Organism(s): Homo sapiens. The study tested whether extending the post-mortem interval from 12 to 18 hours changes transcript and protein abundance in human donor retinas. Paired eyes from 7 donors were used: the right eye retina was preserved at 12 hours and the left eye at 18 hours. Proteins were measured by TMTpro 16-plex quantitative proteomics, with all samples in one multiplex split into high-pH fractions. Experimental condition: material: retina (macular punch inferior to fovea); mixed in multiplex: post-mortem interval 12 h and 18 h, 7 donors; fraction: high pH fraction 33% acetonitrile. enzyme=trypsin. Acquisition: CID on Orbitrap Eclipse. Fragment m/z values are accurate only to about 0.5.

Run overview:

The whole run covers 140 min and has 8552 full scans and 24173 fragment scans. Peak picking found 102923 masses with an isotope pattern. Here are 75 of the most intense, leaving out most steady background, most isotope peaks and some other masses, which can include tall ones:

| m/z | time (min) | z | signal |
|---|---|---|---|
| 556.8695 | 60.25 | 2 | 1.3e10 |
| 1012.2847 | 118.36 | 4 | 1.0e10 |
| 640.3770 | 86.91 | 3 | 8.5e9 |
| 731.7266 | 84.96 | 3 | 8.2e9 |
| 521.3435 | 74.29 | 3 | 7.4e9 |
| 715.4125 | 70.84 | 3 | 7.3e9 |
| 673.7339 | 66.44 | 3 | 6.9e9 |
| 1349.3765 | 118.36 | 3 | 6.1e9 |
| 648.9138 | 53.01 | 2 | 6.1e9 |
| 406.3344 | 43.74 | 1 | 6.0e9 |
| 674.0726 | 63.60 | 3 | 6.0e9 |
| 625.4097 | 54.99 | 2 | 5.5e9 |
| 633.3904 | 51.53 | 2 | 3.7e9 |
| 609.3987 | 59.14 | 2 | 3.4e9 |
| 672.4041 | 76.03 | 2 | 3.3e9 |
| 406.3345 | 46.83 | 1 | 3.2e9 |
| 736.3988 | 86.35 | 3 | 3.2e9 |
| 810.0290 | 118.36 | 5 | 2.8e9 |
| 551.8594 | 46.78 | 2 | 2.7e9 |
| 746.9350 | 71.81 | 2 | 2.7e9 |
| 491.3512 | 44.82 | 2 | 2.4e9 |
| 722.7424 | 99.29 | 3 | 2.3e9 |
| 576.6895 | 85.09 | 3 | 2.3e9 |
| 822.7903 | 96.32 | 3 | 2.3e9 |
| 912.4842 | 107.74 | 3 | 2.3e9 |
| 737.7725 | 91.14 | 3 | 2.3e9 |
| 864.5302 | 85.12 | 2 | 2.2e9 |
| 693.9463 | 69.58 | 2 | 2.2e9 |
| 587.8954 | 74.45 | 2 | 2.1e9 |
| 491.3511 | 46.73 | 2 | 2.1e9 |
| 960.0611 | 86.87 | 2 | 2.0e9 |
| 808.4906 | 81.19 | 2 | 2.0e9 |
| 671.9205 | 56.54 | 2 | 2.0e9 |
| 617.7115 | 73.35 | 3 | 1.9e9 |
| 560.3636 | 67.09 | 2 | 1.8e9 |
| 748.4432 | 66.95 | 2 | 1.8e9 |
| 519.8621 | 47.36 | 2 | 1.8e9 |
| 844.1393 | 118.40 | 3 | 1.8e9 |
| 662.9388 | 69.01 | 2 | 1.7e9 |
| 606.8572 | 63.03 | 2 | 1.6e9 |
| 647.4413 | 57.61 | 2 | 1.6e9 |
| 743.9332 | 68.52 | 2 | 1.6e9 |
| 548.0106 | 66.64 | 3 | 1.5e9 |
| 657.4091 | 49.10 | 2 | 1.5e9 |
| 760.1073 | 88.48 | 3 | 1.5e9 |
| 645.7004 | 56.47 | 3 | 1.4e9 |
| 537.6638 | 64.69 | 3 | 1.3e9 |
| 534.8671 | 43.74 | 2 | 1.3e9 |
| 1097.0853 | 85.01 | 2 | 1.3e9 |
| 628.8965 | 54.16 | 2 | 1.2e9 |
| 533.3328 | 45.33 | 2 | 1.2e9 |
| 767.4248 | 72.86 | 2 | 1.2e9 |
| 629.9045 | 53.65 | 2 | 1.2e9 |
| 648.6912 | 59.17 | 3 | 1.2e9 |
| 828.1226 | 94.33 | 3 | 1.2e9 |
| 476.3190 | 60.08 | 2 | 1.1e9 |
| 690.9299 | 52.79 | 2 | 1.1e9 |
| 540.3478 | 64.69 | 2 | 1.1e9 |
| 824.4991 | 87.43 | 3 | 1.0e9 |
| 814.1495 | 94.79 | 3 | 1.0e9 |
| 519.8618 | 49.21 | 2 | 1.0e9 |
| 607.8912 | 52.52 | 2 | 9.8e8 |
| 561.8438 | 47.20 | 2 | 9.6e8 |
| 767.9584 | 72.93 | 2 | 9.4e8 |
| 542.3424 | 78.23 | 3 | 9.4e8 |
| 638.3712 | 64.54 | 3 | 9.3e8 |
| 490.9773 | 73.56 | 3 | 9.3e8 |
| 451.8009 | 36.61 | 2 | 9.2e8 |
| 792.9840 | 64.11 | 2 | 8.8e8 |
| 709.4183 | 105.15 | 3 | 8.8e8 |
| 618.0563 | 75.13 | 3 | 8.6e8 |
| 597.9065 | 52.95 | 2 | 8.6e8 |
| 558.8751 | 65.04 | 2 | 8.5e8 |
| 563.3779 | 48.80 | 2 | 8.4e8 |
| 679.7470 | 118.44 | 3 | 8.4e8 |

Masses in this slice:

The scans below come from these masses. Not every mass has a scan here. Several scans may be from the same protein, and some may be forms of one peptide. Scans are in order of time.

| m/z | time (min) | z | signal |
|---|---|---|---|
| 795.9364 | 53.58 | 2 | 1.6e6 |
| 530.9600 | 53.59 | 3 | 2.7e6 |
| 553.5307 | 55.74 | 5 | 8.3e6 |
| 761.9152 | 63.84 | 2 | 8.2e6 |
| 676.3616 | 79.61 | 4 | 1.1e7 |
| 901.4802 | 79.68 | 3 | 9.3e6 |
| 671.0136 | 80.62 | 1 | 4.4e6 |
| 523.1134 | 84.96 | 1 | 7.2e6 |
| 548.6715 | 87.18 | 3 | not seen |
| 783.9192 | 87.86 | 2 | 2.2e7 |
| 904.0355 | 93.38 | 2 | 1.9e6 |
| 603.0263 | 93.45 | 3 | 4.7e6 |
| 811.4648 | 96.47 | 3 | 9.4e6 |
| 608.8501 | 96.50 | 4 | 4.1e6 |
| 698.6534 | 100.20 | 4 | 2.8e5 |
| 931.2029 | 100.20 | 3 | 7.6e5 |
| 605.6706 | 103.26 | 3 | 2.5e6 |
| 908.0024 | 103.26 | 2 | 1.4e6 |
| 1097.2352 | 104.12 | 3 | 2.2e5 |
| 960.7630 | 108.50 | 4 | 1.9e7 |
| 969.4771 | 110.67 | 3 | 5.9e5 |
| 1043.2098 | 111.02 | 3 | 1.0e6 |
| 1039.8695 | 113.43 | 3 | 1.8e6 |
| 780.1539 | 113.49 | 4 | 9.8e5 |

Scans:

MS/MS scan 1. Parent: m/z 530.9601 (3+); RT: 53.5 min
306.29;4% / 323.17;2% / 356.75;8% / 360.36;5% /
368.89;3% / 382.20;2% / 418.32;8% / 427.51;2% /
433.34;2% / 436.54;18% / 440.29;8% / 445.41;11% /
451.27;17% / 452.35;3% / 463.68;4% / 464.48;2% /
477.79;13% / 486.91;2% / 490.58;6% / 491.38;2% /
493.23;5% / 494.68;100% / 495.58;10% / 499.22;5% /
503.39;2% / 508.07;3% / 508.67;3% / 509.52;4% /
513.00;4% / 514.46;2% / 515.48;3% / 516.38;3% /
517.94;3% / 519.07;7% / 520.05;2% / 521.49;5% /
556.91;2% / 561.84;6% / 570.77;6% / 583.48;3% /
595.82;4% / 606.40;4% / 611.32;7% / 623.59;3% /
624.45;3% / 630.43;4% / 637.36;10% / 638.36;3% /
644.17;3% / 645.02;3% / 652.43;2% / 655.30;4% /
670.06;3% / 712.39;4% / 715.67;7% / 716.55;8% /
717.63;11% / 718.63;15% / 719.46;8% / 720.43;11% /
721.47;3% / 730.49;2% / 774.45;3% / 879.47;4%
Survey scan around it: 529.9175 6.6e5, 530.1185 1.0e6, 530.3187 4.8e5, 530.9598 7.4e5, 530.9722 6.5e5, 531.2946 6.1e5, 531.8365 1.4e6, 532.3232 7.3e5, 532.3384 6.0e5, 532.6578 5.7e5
Candidate sequences:
1. [TMTpro]-MVALC[Carbamidomethyl]TC[Carbamidomethyl]K[TMTpro] (fairly confident)
Source protein: CDGSH iron-sulfur domain-containing protein 3, mitochondrial (CISD3, P0C7P0)
Fragment assignments: y4++ or b1 436.54 | y1 451.27 | y3++ 356.75 | y2 611.32 | y3 712.39 | b5 879.47 | b3 606.40 | y1 13C 452.35

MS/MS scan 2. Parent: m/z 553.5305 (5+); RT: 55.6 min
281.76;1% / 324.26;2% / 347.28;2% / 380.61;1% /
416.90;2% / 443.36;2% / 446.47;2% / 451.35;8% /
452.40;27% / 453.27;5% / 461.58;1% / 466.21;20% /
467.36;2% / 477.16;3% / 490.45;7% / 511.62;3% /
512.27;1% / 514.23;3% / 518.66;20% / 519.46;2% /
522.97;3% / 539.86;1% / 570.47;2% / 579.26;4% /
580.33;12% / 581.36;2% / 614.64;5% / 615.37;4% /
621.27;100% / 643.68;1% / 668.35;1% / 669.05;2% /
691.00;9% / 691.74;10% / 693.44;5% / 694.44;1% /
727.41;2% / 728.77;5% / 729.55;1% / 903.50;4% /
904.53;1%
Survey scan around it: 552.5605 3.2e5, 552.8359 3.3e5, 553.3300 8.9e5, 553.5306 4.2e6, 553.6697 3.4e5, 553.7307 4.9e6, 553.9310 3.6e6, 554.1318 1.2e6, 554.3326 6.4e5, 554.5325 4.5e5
Candidate sequences:
1. [TMTpro]-LK[TMTpro]EC[Carbamidomethyl]C[Carbamidomethyl]EK[TMTpro]PLLEK[TMTpro] (confident)
Source protein: Albumin (ALB, P02768)
Fragment assignments: b7+++ 621.27 | y5++ 452.40 | y2 580.33 | b9+++ 691.00 | y1 451.35 | b3++ 490.45 | y3 693.44 | y5 903.50 | y2 13C 581.36 | b4++ 570.47 | y5 13C 904.53 | y3 13C 694.44

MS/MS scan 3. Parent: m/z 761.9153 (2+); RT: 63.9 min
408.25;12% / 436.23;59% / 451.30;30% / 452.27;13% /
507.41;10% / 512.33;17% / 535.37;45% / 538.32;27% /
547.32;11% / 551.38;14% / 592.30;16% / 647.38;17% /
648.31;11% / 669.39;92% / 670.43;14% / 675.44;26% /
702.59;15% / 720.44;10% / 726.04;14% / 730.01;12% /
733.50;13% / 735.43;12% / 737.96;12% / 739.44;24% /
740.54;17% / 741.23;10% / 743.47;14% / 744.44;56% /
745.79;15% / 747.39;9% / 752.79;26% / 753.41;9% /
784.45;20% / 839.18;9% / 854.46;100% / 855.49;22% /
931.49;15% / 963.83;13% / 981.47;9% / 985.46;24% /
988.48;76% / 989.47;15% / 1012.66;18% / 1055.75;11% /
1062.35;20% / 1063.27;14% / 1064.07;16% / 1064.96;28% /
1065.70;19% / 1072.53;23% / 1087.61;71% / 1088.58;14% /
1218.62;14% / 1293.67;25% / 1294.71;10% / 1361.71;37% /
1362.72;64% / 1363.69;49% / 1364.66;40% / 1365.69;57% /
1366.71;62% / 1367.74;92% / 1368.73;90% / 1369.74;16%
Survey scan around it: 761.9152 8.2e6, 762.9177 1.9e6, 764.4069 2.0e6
Candidate sequences:
1. [TMTpro]-MVGFDMSK[TMTpro] (confident)
Source protein: Sterol carrier protein 2 (SCP2, P22307)
Fragment assignments: b5 854.46 | y3 669.39 | y6 988.48 | y7 1087.61 | b1 436.23 | b2 535.37 | y1 451.30 | y2 538.32 | prec-H2O++ 752.79 | b6 985.46 | b4 739.44 | b7 1072.53 | b5 13C 855.49 | y4 784.45 | b3 592.30 | y5 931.49 | y6 13C 989.47 | y3 13C 670.43 | y7 13C 1088.58 | y1 13C 452.27 | a1 408.25 | a2 507.41

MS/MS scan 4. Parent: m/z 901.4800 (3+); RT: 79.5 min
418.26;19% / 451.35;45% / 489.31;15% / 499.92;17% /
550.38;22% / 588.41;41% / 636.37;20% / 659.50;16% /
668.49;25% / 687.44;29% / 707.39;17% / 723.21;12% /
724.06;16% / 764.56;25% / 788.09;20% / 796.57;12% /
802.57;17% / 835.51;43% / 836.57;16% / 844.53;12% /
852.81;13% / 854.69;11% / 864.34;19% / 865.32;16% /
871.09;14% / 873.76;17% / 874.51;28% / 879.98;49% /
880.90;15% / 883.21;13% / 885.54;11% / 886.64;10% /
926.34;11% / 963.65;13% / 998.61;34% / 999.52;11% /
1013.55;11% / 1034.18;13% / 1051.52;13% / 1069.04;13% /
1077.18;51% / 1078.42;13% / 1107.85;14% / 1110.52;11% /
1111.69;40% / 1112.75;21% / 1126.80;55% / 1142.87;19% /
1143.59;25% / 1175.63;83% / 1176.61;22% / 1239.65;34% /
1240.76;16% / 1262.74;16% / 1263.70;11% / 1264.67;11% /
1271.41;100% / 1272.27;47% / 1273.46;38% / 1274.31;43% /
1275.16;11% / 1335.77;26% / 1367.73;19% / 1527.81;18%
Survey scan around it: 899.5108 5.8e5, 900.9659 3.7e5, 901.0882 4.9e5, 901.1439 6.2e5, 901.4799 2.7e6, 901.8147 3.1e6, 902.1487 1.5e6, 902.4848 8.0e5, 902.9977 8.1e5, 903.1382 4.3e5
Candidate sequences:
1. [TMTpro]-IAFAQYLQQC[Carbamidomethyl]PFEDHVK[TMTpro] (confident)
Source protein: Albumin (ALB, P02768)
Fragment assignments: y7 1175.63 | b16++ 1126.80 | b15++ 1077.18 | y1 451.35 | b5 835.51 | y7++ 588.41 | b7 1111.69 | b6 or y13++ 998.61 | b8 1239.65 | y3 687.44 | y8 1335.77 | y8++ 668.49 | b10++ 764.56 | y7 13C 1176.61 | y2 550.38 | b7 13C 1112.75 | b3 636.37 | b1 418.26 | b9 1367.73 | b10 1527.81 | b4 707.39 | y4 802.57 | b5 13C 836.57 | y8-H2O++ 659.50 | b8 13C 1240.76 | b2 489.31 | y15++ 1107.85 | y14++ 1034.18 | y11++ 852.81 | y10++ 796.57

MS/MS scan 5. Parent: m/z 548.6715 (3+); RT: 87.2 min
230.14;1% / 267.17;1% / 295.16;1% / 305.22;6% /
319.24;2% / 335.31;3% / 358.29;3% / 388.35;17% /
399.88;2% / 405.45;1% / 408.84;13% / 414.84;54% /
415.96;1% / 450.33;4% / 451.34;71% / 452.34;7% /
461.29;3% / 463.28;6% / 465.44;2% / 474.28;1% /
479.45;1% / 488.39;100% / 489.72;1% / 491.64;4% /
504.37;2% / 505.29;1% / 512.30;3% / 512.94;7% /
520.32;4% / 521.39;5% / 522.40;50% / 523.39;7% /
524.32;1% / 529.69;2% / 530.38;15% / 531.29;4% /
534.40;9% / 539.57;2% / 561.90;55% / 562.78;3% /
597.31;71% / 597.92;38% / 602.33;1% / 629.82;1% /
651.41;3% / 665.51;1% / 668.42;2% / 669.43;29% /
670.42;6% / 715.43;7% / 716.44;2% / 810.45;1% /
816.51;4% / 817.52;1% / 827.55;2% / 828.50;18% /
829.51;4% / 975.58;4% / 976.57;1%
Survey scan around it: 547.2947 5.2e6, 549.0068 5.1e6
Candidate sequences:
1. [TMTpro]-APELLFFAK[TMTpro] (confident)
Source protein: Albumin (ALB, P02768)
Fragment assignments: b6++ 488.39 | b8++ 597.31 | y1 451.34 | b7++ 561.90 | b5++ 414.84 | y2 522.40 | y3 669.43 | b5 828.50 | y4++ 408.84 | b4 715.43 | y2 13C 523.39 | y1 13C 452.34 | y3 13C 670.42 | b5 13C 829.51 | b6 975.58 | y4 816.51 | y3++ 335.31 | b4++ 358.29 | y3-H2O 651.41 | y2-H2O 504.37 | b4 13C 716.44 | b6 13C 976.57 | y4 13C 817.52

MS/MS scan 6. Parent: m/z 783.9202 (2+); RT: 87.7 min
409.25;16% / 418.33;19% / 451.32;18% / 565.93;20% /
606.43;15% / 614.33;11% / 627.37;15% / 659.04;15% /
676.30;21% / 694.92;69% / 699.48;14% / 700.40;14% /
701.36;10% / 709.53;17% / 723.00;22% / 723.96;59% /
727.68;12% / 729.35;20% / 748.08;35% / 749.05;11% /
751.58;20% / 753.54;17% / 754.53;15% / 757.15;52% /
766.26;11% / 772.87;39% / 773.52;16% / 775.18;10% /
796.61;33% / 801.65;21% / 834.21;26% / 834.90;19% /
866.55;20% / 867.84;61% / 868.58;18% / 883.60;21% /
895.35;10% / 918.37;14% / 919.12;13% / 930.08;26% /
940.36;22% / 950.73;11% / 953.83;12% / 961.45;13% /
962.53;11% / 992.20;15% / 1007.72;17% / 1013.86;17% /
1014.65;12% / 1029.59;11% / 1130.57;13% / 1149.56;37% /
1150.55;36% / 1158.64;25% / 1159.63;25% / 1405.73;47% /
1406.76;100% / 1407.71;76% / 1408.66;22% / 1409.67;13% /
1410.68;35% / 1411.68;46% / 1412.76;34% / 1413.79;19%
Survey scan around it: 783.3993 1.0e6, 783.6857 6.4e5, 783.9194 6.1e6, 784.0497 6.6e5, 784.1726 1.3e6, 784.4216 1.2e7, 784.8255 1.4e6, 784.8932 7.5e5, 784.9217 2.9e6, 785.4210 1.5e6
Candidate sequences:
1. [TMTpro]-LGMFLYEYAR (leaning)
Source protein: Albumin (ALB, P02768), if the peptide is right
Fragment assignments: y9 1149.56 | b7 1158.64 | b5 866.55 | b1 418.33 | b4 753.54 | y3 409.25 | b3 606.43 | y7 961.45 | b6 1029.59 | prec-H2O++ 775.18

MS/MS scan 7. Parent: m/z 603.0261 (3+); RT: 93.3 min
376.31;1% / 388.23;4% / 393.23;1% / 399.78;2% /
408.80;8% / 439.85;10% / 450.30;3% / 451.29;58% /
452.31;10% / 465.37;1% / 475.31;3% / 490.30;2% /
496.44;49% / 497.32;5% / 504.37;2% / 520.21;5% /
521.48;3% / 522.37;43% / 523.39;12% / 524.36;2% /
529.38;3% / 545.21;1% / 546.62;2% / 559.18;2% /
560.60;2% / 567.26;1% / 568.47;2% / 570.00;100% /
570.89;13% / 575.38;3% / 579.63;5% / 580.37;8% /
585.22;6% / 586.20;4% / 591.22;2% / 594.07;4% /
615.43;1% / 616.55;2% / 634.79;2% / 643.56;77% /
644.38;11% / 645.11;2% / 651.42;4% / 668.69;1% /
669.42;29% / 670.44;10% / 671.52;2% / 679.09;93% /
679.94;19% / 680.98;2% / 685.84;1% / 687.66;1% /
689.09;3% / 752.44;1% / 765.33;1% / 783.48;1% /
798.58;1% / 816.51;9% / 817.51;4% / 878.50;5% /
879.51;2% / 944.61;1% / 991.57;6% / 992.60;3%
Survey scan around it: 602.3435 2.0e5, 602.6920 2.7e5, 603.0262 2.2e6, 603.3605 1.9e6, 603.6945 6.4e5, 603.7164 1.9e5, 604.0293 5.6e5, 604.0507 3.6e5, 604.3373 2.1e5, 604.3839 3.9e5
Compared with scan 5, this peptide measures about 163.06 Da heavier. Recurring here: scan 5's y1, y2, y3, y4 and y4++. Shifted by that mass, divided by the ion's charge: that scan's b4 to 878.50 (b5 here), b4++ to 439.85 (b5++ here), b5 to 991.57 (b6 here), b5++ to 496.44 (b6++ here), b6++ to 570.00 (b7++ here).
Candidate sequences:
1. [TMTpro]-YAPELLFFAK[TMTpro] (confident)
Source protein: Albumin (ALB, P02768)
Fragment assignments: b7++ 570.00 | b9++ 679.09 | b8++ 643.56 | y1 451.29 | b6++ 496.44 | y2 522.37 | y3 669.42 | y2 13C 523.39 | y1 13C 452.31 | b5++ 439.85 | y4 816.51 | y4++ 408.80 | b6 991.57 | b5 878.50 | y3-H2O 651.42 | y4 13C 817.51 | b6 13C 992.60 | y2-H2O 504.37 | b5 13C 879.51

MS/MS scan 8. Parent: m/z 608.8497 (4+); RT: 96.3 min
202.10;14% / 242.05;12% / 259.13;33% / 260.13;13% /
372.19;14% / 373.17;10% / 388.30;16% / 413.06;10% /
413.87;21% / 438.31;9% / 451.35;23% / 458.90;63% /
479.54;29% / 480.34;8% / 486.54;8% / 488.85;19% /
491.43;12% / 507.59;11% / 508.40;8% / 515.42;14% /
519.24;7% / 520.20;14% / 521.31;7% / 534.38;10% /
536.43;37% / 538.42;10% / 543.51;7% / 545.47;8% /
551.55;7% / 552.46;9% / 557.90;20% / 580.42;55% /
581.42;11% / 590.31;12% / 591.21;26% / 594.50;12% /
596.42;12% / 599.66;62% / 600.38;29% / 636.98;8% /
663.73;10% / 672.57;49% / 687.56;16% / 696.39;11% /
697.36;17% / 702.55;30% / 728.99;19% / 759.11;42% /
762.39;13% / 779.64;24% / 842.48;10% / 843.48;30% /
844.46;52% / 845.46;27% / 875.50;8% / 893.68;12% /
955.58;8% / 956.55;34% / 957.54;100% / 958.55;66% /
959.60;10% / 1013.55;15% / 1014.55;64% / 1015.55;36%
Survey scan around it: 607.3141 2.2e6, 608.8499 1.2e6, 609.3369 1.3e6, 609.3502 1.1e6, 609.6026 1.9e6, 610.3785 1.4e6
Candidate sequences:
1. [TMTpro]-DNIDITLQWLIQHSK[TMTpro] (confident)
Source protein: ADP-ribosylation factor-like protein 8A (ARL8A, Q96BM9) (or a close relative)
Fragment assignments: y5++ 458.90 | y8++ 672.57 | b10++ 759.11 | b7-H2O++ 536.43 | b9++ 702.55 | y10++ 779.64 | y1 451.35 | y11+++ 557.90 | y9++ 728.99 | y6++ 515.42 | y10+++ or y2-H2O 520.20 | b4 762.39 | y12++ 893.68 | b2 534.38 | y2 538.42 | b7++ 545.47 | b5 875.50 | y9+++ 486.54

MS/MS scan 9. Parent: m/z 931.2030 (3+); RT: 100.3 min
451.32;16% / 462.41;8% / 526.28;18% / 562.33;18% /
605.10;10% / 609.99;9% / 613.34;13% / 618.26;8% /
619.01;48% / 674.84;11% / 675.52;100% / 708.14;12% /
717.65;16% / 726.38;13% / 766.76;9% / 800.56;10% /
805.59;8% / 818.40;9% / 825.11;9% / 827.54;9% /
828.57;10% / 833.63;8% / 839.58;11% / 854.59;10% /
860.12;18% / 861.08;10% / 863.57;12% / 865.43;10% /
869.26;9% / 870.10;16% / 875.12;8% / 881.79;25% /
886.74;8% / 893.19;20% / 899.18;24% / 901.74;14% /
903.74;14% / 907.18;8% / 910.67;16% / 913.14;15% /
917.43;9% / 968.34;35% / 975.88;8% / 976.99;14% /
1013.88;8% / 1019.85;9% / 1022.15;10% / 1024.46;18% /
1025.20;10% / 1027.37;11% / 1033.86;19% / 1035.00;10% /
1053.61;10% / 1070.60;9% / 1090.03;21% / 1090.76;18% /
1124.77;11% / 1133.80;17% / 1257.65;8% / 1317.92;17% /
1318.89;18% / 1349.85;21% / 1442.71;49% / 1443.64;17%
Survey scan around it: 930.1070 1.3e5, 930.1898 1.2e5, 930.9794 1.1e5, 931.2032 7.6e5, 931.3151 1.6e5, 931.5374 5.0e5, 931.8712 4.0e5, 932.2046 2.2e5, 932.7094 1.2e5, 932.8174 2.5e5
Candidate sequences:
1. [TMTpro]-K[TMTpro]GELSIIPYEITLLSPC[Carbamidomethyl]LH (confident)
Source protein: Lysine--tRNA ligase (KARS1, Q15046)
Fragment assignments: b7++ 675.52 | y12 1442.71 | b6++ 619.01 | b12-H2O++ 968.34 | b14++ 1090.03 | b7 1349.85 | b13++ 1033.86 | b5++ 562.33 | y4 526.28 | b18++ 1318.89 | b15++ 1133.80 | y12 13C 1443.64 | b10++ 870.10 | b12++ 976.99 | y5 613.34 | y6 726.38 | y7 839.58 | b15-H2O++ 1124.77 | y9 1053.61 | b9++ 805.59 | b3++ 462.41

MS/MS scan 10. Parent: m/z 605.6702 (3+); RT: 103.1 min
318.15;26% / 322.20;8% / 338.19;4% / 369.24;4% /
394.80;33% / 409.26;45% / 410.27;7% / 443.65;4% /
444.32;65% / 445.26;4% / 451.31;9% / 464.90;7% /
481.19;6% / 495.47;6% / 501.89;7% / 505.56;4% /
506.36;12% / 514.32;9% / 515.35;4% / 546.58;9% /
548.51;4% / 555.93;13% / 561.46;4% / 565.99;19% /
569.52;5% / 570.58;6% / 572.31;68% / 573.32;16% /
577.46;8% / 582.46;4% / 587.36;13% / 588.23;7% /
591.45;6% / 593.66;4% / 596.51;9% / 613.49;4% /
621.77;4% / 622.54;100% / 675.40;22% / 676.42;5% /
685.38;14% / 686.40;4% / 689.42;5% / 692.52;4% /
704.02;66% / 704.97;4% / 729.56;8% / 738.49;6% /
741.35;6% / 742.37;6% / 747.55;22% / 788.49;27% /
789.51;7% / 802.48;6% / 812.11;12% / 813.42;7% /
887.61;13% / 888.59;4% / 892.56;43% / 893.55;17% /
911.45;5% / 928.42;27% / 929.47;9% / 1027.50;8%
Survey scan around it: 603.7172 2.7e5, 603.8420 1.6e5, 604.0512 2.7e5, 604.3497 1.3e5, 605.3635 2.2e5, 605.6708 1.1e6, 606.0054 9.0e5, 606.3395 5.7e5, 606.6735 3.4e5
Candidate sequences:
1. [TMTpro]-LQELVDQLYSFR (confident)
Source protein: Tetratricopeptide repeat protein 5 (TTC5, Q8N0Z6)
Fragment assignments: b8++ 622.54 | y4 572.31 | b9++ 704.02 | b5++ 444.32 | y3 409.26 | b4++ 394.80 | b4 788.49 | y7 928.42 | b3 675.40 | b10++ 747.55 | b7++ 565.99 | y4 13C 573.32 | y5 685.38 | b5 887.61 | b11-H2O++ 812.11 | y8++ 514.32 | y7 13C 929.47 | y2 322.20 | y8 1027.50 | y3 13C 410.27 | y7++ 464.90 | y6 813.42 | b6++ 501.89 | b4 13C 789.51 | b3 13C 676.42 | y7-NH3 911.45 | y5 13C 686.40 | b5 13C 888.59

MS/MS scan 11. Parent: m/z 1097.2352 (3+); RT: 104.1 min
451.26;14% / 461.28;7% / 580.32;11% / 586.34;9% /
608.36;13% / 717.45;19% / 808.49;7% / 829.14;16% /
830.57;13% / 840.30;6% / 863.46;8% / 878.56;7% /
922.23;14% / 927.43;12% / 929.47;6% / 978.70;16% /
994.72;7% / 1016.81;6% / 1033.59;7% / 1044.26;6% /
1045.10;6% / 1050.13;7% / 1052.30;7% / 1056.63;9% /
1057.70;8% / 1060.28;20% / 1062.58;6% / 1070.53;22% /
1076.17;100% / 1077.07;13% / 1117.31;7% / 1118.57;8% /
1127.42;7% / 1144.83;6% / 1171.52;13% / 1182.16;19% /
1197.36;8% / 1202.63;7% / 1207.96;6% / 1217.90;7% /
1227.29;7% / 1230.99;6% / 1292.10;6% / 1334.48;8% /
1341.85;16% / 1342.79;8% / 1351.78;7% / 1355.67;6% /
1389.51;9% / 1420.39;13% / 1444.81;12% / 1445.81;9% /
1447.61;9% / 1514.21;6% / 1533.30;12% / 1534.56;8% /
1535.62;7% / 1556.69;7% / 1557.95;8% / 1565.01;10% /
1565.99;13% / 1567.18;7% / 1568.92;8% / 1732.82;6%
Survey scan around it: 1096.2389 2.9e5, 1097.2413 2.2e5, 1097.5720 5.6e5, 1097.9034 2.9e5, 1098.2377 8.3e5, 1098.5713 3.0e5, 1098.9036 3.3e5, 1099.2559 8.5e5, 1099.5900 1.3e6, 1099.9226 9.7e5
Candidate sequences:
1. [TMTpro]-RM[Oxidation]PC[Trioxidation]AEDYLSVVLNQLC[Carbamidomethyl]VLHEK[TMTpro] (fairly confident)
Source protein: Albumin (ALB, P02768)
Fragment assignments: y15++ 1060.28 | y3 717.45 | y17++ 1182.16 | y11++ 829.14 | y20++ 1341.85 | y14++ 978.70 | y13++ 922.23 | y1 451.26 | b21++ 1420.39 | b7 1171.52 | b2 608.36 | y4 830.57 | b5 927.43 | y9 1444.81 | y2 or a2 580.32 | b9 1447.61 | b7++ or y12+++ 586.34 | y9 13C 1445.81 | b6 1056.63 | b10 1534.56 | y10 1557.95 | b8 1334.48 | y7 1202.63 | y12++ 878.56 | y18++ 1217.90 | b10 13C 1535.62 | b1 461.28 | b11-H2O++ 808.49 | b12 1732.82 | y5 929.47 | b20++ 1355.67

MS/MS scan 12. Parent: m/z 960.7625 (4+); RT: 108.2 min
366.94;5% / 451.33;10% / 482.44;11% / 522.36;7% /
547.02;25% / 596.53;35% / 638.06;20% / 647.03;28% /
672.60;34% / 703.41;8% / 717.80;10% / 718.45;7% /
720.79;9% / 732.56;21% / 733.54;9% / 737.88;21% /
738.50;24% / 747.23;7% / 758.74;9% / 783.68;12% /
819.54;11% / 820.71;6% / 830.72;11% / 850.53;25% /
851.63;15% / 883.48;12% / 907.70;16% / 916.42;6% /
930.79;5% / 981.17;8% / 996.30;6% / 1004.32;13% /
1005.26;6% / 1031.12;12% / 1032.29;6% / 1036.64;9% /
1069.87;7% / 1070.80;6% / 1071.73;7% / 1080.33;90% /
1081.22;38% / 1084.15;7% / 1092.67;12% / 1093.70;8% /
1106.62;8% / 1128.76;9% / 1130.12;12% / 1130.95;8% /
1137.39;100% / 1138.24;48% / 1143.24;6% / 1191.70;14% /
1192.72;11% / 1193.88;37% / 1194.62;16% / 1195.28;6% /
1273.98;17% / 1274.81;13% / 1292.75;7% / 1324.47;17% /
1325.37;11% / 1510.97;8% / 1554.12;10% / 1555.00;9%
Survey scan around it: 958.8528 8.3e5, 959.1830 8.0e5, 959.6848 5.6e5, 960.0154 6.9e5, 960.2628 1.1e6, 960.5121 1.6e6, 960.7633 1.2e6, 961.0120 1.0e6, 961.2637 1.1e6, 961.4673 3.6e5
Candidate sequences:
1. [TMTpro]-LVGEFLEVTC[Carbamidomethyl]INPTFIC[Carbamidomethyl]DHPQIMSPLAK[TMTpro] isolated at M+2 (leaning)
2. [TMTpro]-LVGEFLEVTC[Carbamidomethyl]INPTFIC[Carbamidomethyl]DHPQ[Deamidated]IMSPLAK[TMTpro] isolated at M+1 (doubtful)
3. [TMTpro]-LVGEFLEVTC[Carbamidomethyl]IN[Deamidated]PTFIC[Carbamidomethyl]DHPQIMSPLAK[TMTpro] isolated at M+1 (doubtful)
Source protein: Lysine--tRNA ligase (KARS1, Q15046)
Fragment assignments (top candidate): y17++ 1137.39 | y16++ 1080.33 | y18++ 1193.88 | y8++ or b8++ 596.53 | b9++ 647.03 | b7++ 547.02 | b5 850.53 | y4 732.56 | y19++ 1273.98 | y20++ or b20++ 1324.47 | y13++ 907.70 | b5 13C 851.63 | y8 or b8 1191.70 | b15-H2O++ 1004.32 | y20+++ 883.48 | b11++ 783.68 | b7 1092.67 | y5 819.54 | b6++ 482.44 | b24++ 1554.12 | y1 451.33 | y17+++ 758.74 | y4 13C 733.54 | y16+++ 720.79 | b7 13C 1093.70 | y14++ 981.17 | b4 703.41 | b16++ 1069.87 | y2 522.36 | b9 1292.75 | y21+++ 916.42 | y5 13C 820.71 | b14-H2O++ 930.79 | y4++ 366.94

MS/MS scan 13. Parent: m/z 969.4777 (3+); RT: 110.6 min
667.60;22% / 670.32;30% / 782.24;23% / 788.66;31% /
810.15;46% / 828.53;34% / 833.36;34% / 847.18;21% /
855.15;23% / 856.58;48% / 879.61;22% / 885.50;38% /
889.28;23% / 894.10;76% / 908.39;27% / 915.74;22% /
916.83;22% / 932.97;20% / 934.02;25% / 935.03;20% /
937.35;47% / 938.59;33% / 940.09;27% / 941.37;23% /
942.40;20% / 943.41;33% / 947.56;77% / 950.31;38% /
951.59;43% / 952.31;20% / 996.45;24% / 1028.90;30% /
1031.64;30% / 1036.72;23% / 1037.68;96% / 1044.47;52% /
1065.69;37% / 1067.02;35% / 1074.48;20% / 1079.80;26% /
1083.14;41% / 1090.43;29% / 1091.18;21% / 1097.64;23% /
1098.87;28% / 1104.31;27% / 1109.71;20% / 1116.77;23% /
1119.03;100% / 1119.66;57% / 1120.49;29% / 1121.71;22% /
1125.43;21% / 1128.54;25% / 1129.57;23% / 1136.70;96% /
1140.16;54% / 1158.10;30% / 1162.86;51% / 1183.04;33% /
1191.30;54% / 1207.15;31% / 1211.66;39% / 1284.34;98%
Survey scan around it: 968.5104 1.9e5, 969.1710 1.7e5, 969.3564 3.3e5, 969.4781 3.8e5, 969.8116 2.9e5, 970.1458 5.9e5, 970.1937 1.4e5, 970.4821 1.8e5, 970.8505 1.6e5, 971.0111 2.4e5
Candidate sequences:
1. [TMTpro]-K[TMTpro]EDDFLNNAMSSLYSGWSSF (leaning)
Source protein: ADP-ribosylation factor GTPase-activating protein 1 (ARFGAP1, Q8N6T3), if the peptide is right
Fragment assignments: b14++ 1119.03 | b17++ 1284.34 | b13++ 1037.68 | b10++ 894.10 | b16++ 1191.30 | b15++ 1162.86 | b11++ 937.35 | y7 833.36 | b9++ 828.53 | y6 670.32

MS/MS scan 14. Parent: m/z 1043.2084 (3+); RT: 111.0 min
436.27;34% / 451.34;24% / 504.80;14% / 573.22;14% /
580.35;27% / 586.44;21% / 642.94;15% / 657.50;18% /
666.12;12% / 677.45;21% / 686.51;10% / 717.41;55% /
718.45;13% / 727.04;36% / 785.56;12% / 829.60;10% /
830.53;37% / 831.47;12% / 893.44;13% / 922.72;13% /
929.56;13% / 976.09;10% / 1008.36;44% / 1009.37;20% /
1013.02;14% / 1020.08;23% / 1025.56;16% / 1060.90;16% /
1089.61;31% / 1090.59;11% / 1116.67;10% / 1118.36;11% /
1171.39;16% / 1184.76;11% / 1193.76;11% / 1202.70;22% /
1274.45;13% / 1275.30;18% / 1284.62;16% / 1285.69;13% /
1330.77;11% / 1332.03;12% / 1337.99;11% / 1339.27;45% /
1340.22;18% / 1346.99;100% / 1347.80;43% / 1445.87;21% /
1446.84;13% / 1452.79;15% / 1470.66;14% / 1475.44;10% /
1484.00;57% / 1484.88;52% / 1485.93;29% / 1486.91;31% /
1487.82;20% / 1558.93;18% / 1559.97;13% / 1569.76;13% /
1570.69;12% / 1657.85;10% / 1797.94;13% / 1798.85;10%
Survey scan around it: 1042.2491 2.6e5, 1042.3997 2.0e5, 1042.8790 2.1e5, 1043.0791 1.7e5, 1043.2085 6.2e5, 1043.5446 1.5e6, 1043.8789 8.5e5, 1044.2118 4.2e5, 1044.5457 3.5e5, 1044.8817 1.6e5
Against scan 11, this peptide measures about 162.08 Da lighter. The peaks in common include that scan's y1, y3, y4, y5, y7, y11++ and y13++. Moved by the same mass, divided by the ion's charge: that scan's b21++ to 1339.27 (b20++ here).
Candidate sequences:
1. [TMTpro]-MPC[Carbamidomethyl]AEDYLSVVLN[Deamidated]QLC[Carbamidomethyl]VLHEK[TMTpro] (fairly confident)
Source protein: Albumin (ALB, P02768)
Fragment assignments: y20++ 1346.99 | y3 717.41 | b20++ 1339.27 | b6 1008.36 | y4 830.53 | b10-H2O++ 727.04 | b1 436.27 | y6 1089.61 | y2 580.35 | y1 451.34 | b15++ 1020.08 | y7 1202.70 | y12+++ or b7++ 586.44 | y9 1445.87 | b6 13C 1009.37 | y10 1558.93 | b8 1284.62 | y15++ 1060.90 | b7 1171.39 | b10 1470.66 | b11 1569.76 | b13 1797.94 | y13++ 922.72 | y9 13C 1446.84 | b8 13C 1285.69 | y5 929.56 | y10 13C 1559.97 | b5 893.44 | y3 13C 718.45 | b11 13C 1570.69 | b11++ 785.56 | y8++ 666.12 | y4 13C 831.47 | y7-H2O 1184.76 | y16++ 1118.36 | y6 13C 1090.59 | y8 1330.77 | b13 13C 1798.85 | y11++ 829.60 | b9++ 686.51 | y11 1657.85

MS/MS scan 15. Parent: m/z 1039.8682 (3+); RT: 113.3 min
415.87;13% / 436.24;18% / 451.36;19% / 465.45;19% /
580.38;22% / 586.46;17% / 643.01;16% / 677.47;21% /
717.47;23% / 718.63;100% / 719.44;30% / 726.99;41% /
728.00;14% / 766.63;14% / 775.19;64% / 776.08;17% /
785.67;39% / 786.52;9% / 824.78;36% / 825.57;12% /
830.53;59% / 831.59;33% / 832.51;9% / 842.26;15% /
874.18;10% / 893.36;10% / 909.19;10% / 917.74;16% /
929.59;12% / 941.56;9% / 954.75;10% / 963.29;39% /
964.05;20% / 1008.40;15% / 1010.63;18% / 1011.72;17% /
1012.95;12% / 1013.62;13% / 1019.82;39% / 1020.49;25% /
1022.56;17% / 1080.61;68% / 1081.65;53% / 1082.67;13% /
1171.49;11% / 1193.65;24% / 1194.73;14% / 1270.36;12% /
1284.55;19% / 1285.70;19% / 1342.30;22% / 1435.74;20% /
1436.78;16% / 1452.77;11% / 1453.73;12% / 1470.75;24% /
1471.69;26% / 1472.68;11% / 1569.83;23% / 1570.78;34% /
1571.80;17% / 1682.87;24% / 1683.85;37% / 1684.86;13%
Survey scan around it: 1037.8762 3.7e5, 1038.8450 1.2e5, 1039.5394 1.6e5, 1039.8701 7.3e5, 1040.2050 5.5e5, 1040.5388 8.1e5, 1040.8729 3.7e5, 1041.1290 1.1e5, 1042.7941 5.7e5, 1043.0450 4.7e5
Against scan 14, this peptide measures about 10.02 Da lighter. Shared peaks include scan 14's b10, b11, b15++, y1, y2, y3, y4 and y5. Shifted by that mass, divided by the ion's charge: that scan's y9 to 1435.74, y11++ to 824.78, y13++ to 917.74.
Candidate sequences:
1. [TMTpro]-MPC[Carbamidomethyl]AEDYLSVVLNQLC[Trioxidation]VLHEK[TMTpro] (fairly confident)
Source protein: Albumin (ALB, P02768)
Fragment assignments: y9++ 718.63 | y6 1080.61 | y10++ 775.19 | y4 830.53 | y6 13C 1081.65 | b10-H2O++ 726.99 | b14++ 963.29 | b11++ or y17+++ 785.67 | b15++ 1019.82 | y11++ 824.78 | y4 13C 831.59 | b10 13C 1471.69 | y7 1193.65 | b12 1682.87 | b10 1470.75 | y3 717.47 | b11 1569.83 | y2 580.38 | y9 1435.74 | b8 13C 1285.70 | b8 1284.55 | y5++ 465.45 | y1 451.36 | b15-H2O++ 1010.63 | b1 436.24 | b7++ 586.46 | y13++ 917.74 | y9 13C 1436.78 | b12++ 842.26 | b6 1008.40 | y7 13C 1194.73 | y4++ 415.87 | y5 929.59 | b7 1171.49 | b5 893.36 | y12++ 874.18

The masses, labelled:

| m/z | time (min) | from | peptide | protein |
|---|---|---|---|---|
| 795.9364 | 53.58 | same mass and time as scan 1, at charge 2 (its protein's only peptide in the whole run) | [TMTpro]-MVALC[Carbamidomethyl]TC[Carbamidomethyl]K[TMTpro] | CISD3 (rests on one peptide) |
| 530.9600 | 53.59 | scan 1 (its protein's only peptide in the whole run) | [TMTpro]-MVALC[Carbamidomethyl]TC[Carbamidomethyl]K[TMTpro] | CISD3 (rests on one peptide) |
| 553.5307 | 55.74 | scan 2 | [TMTpro]-LK[TMTpro]EC[Carbamidomethyl]C[Carbamidomethyl]EK[TMTpro]PLLEK[TMTpro] | ALB |
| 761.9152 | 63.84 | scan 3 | [TMTpro]-MVGFDMSK[TMTpro] | SCP2 |
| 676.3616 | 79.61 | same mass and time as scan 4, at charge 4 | [TMTpro]-IAFAQYLQQC[Carbamidomethyl]PFEDHVK[TMTpro] | ALB |
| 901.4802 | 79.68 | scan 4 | [TMTpro]-IAFAQYLQQC[Carbamidomethyl]PFEDHVK[TMTpro] | ALB |
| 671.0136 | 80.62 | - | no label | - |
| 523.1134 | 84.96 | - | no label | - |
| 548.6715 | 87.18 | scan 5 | [TMTpro]-APELLFFAK[TMTpro] | ALB |
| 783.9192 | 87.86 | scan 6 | [TMTpro]-LGMFLYEYAR (uncertain) | ALB, if the peptide is right |
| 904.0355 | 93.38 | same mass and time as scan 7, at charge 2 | [TMTpro]-YAPELLFFAK[TMTpro] | ALB |
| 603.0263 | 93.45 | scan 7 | [TMTpro]-YAPELLFFAK[TMTpro] | ALB |
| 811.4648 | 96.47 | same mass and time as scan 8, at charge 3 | [TMTpro]-DNIDITLQWLIQHSK[TMTpro] | ARL8A (or a close relative) |
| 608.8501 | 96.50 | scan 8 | [TMTpro]-DNIDITLQWLIQHSK[TMTpro] | ARL8A (or a close relative) |
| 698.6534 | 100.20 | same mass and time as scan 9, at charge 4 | [TMTpro]-K[TMTpro]GELSIIPYEITLLSPC[Carbamidomethyl]LH | KARS1 |
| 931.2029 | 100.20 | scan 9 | [TMTpro]-K[TMTpro]GELSIIPYEITLLSPC[Carbamidomethyl]LH | KARS1 |
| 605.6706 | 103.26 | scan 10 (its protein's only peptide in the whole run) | [TMTpro]-LQELVDQLYSFR | TTC5 (rests on one peptide) |
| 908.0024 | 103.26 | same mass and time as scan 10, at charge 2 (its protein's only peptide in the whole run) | [TMTpro]-LQELVDQLYSFR | TTC5 (rests on one peptide) |
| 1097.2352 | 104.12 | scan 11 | [TMTpro]-RM[Oxidation]PC[Trioxidation]AEDYLSVVLNQLC[Carbamidomethyl]VLHEK[TMTpro] | ALB |
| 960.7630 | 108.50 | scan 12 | [TMTpro]-LVGEFLEVTC[Carbamidomethyl]INPTFIC[Carbamidomethyl]DHPQIMSPLAK[TMTpro] isolated at M+2 (uncertain) | KARS1 |
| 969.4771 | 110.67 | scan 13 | [TMTpro]-K[TMTpro]EDDFLNNAMSSLYSGWSSF (uncertain) | ARFGAP1, if the peptide is right |
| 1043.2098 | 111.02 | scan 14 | [TMTpro]-MPC[Carbamidomethyl]AEDYLSVVLN[Deamidated]QLC[Carbamidomethyl]VLHEK[TMTpro] | ALB |
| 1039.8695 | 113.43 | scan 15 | [TMTpro]-MPC[Carbamidomethyl]AEDYLSVVLNQLC[Trioxidation]VLHEK[TMTpro] | ALB |
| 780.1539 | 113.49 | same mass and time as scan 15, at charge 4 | [TMTpro]-MPC[Carbamidomethyl]AEDYLSVVLNQLC[Trioxidation]VLHEK[TMTpro] | ALB |

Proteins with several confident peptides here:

- Scans 2, 4, 5, 7, 11, 14 and 15: 6 peptides of Albumin (ALB, P02768). These scans cover residues 49-65, 174-183, 299-310 and 469-490 of its 609 residues. Scan 6 may belong here too.
- Scans 9 and 12: 2 peptides of Lysine--tRNA ligase (KARS1, Q15046). These scans cover residues 193-211 and 447-474 of its 597 residues.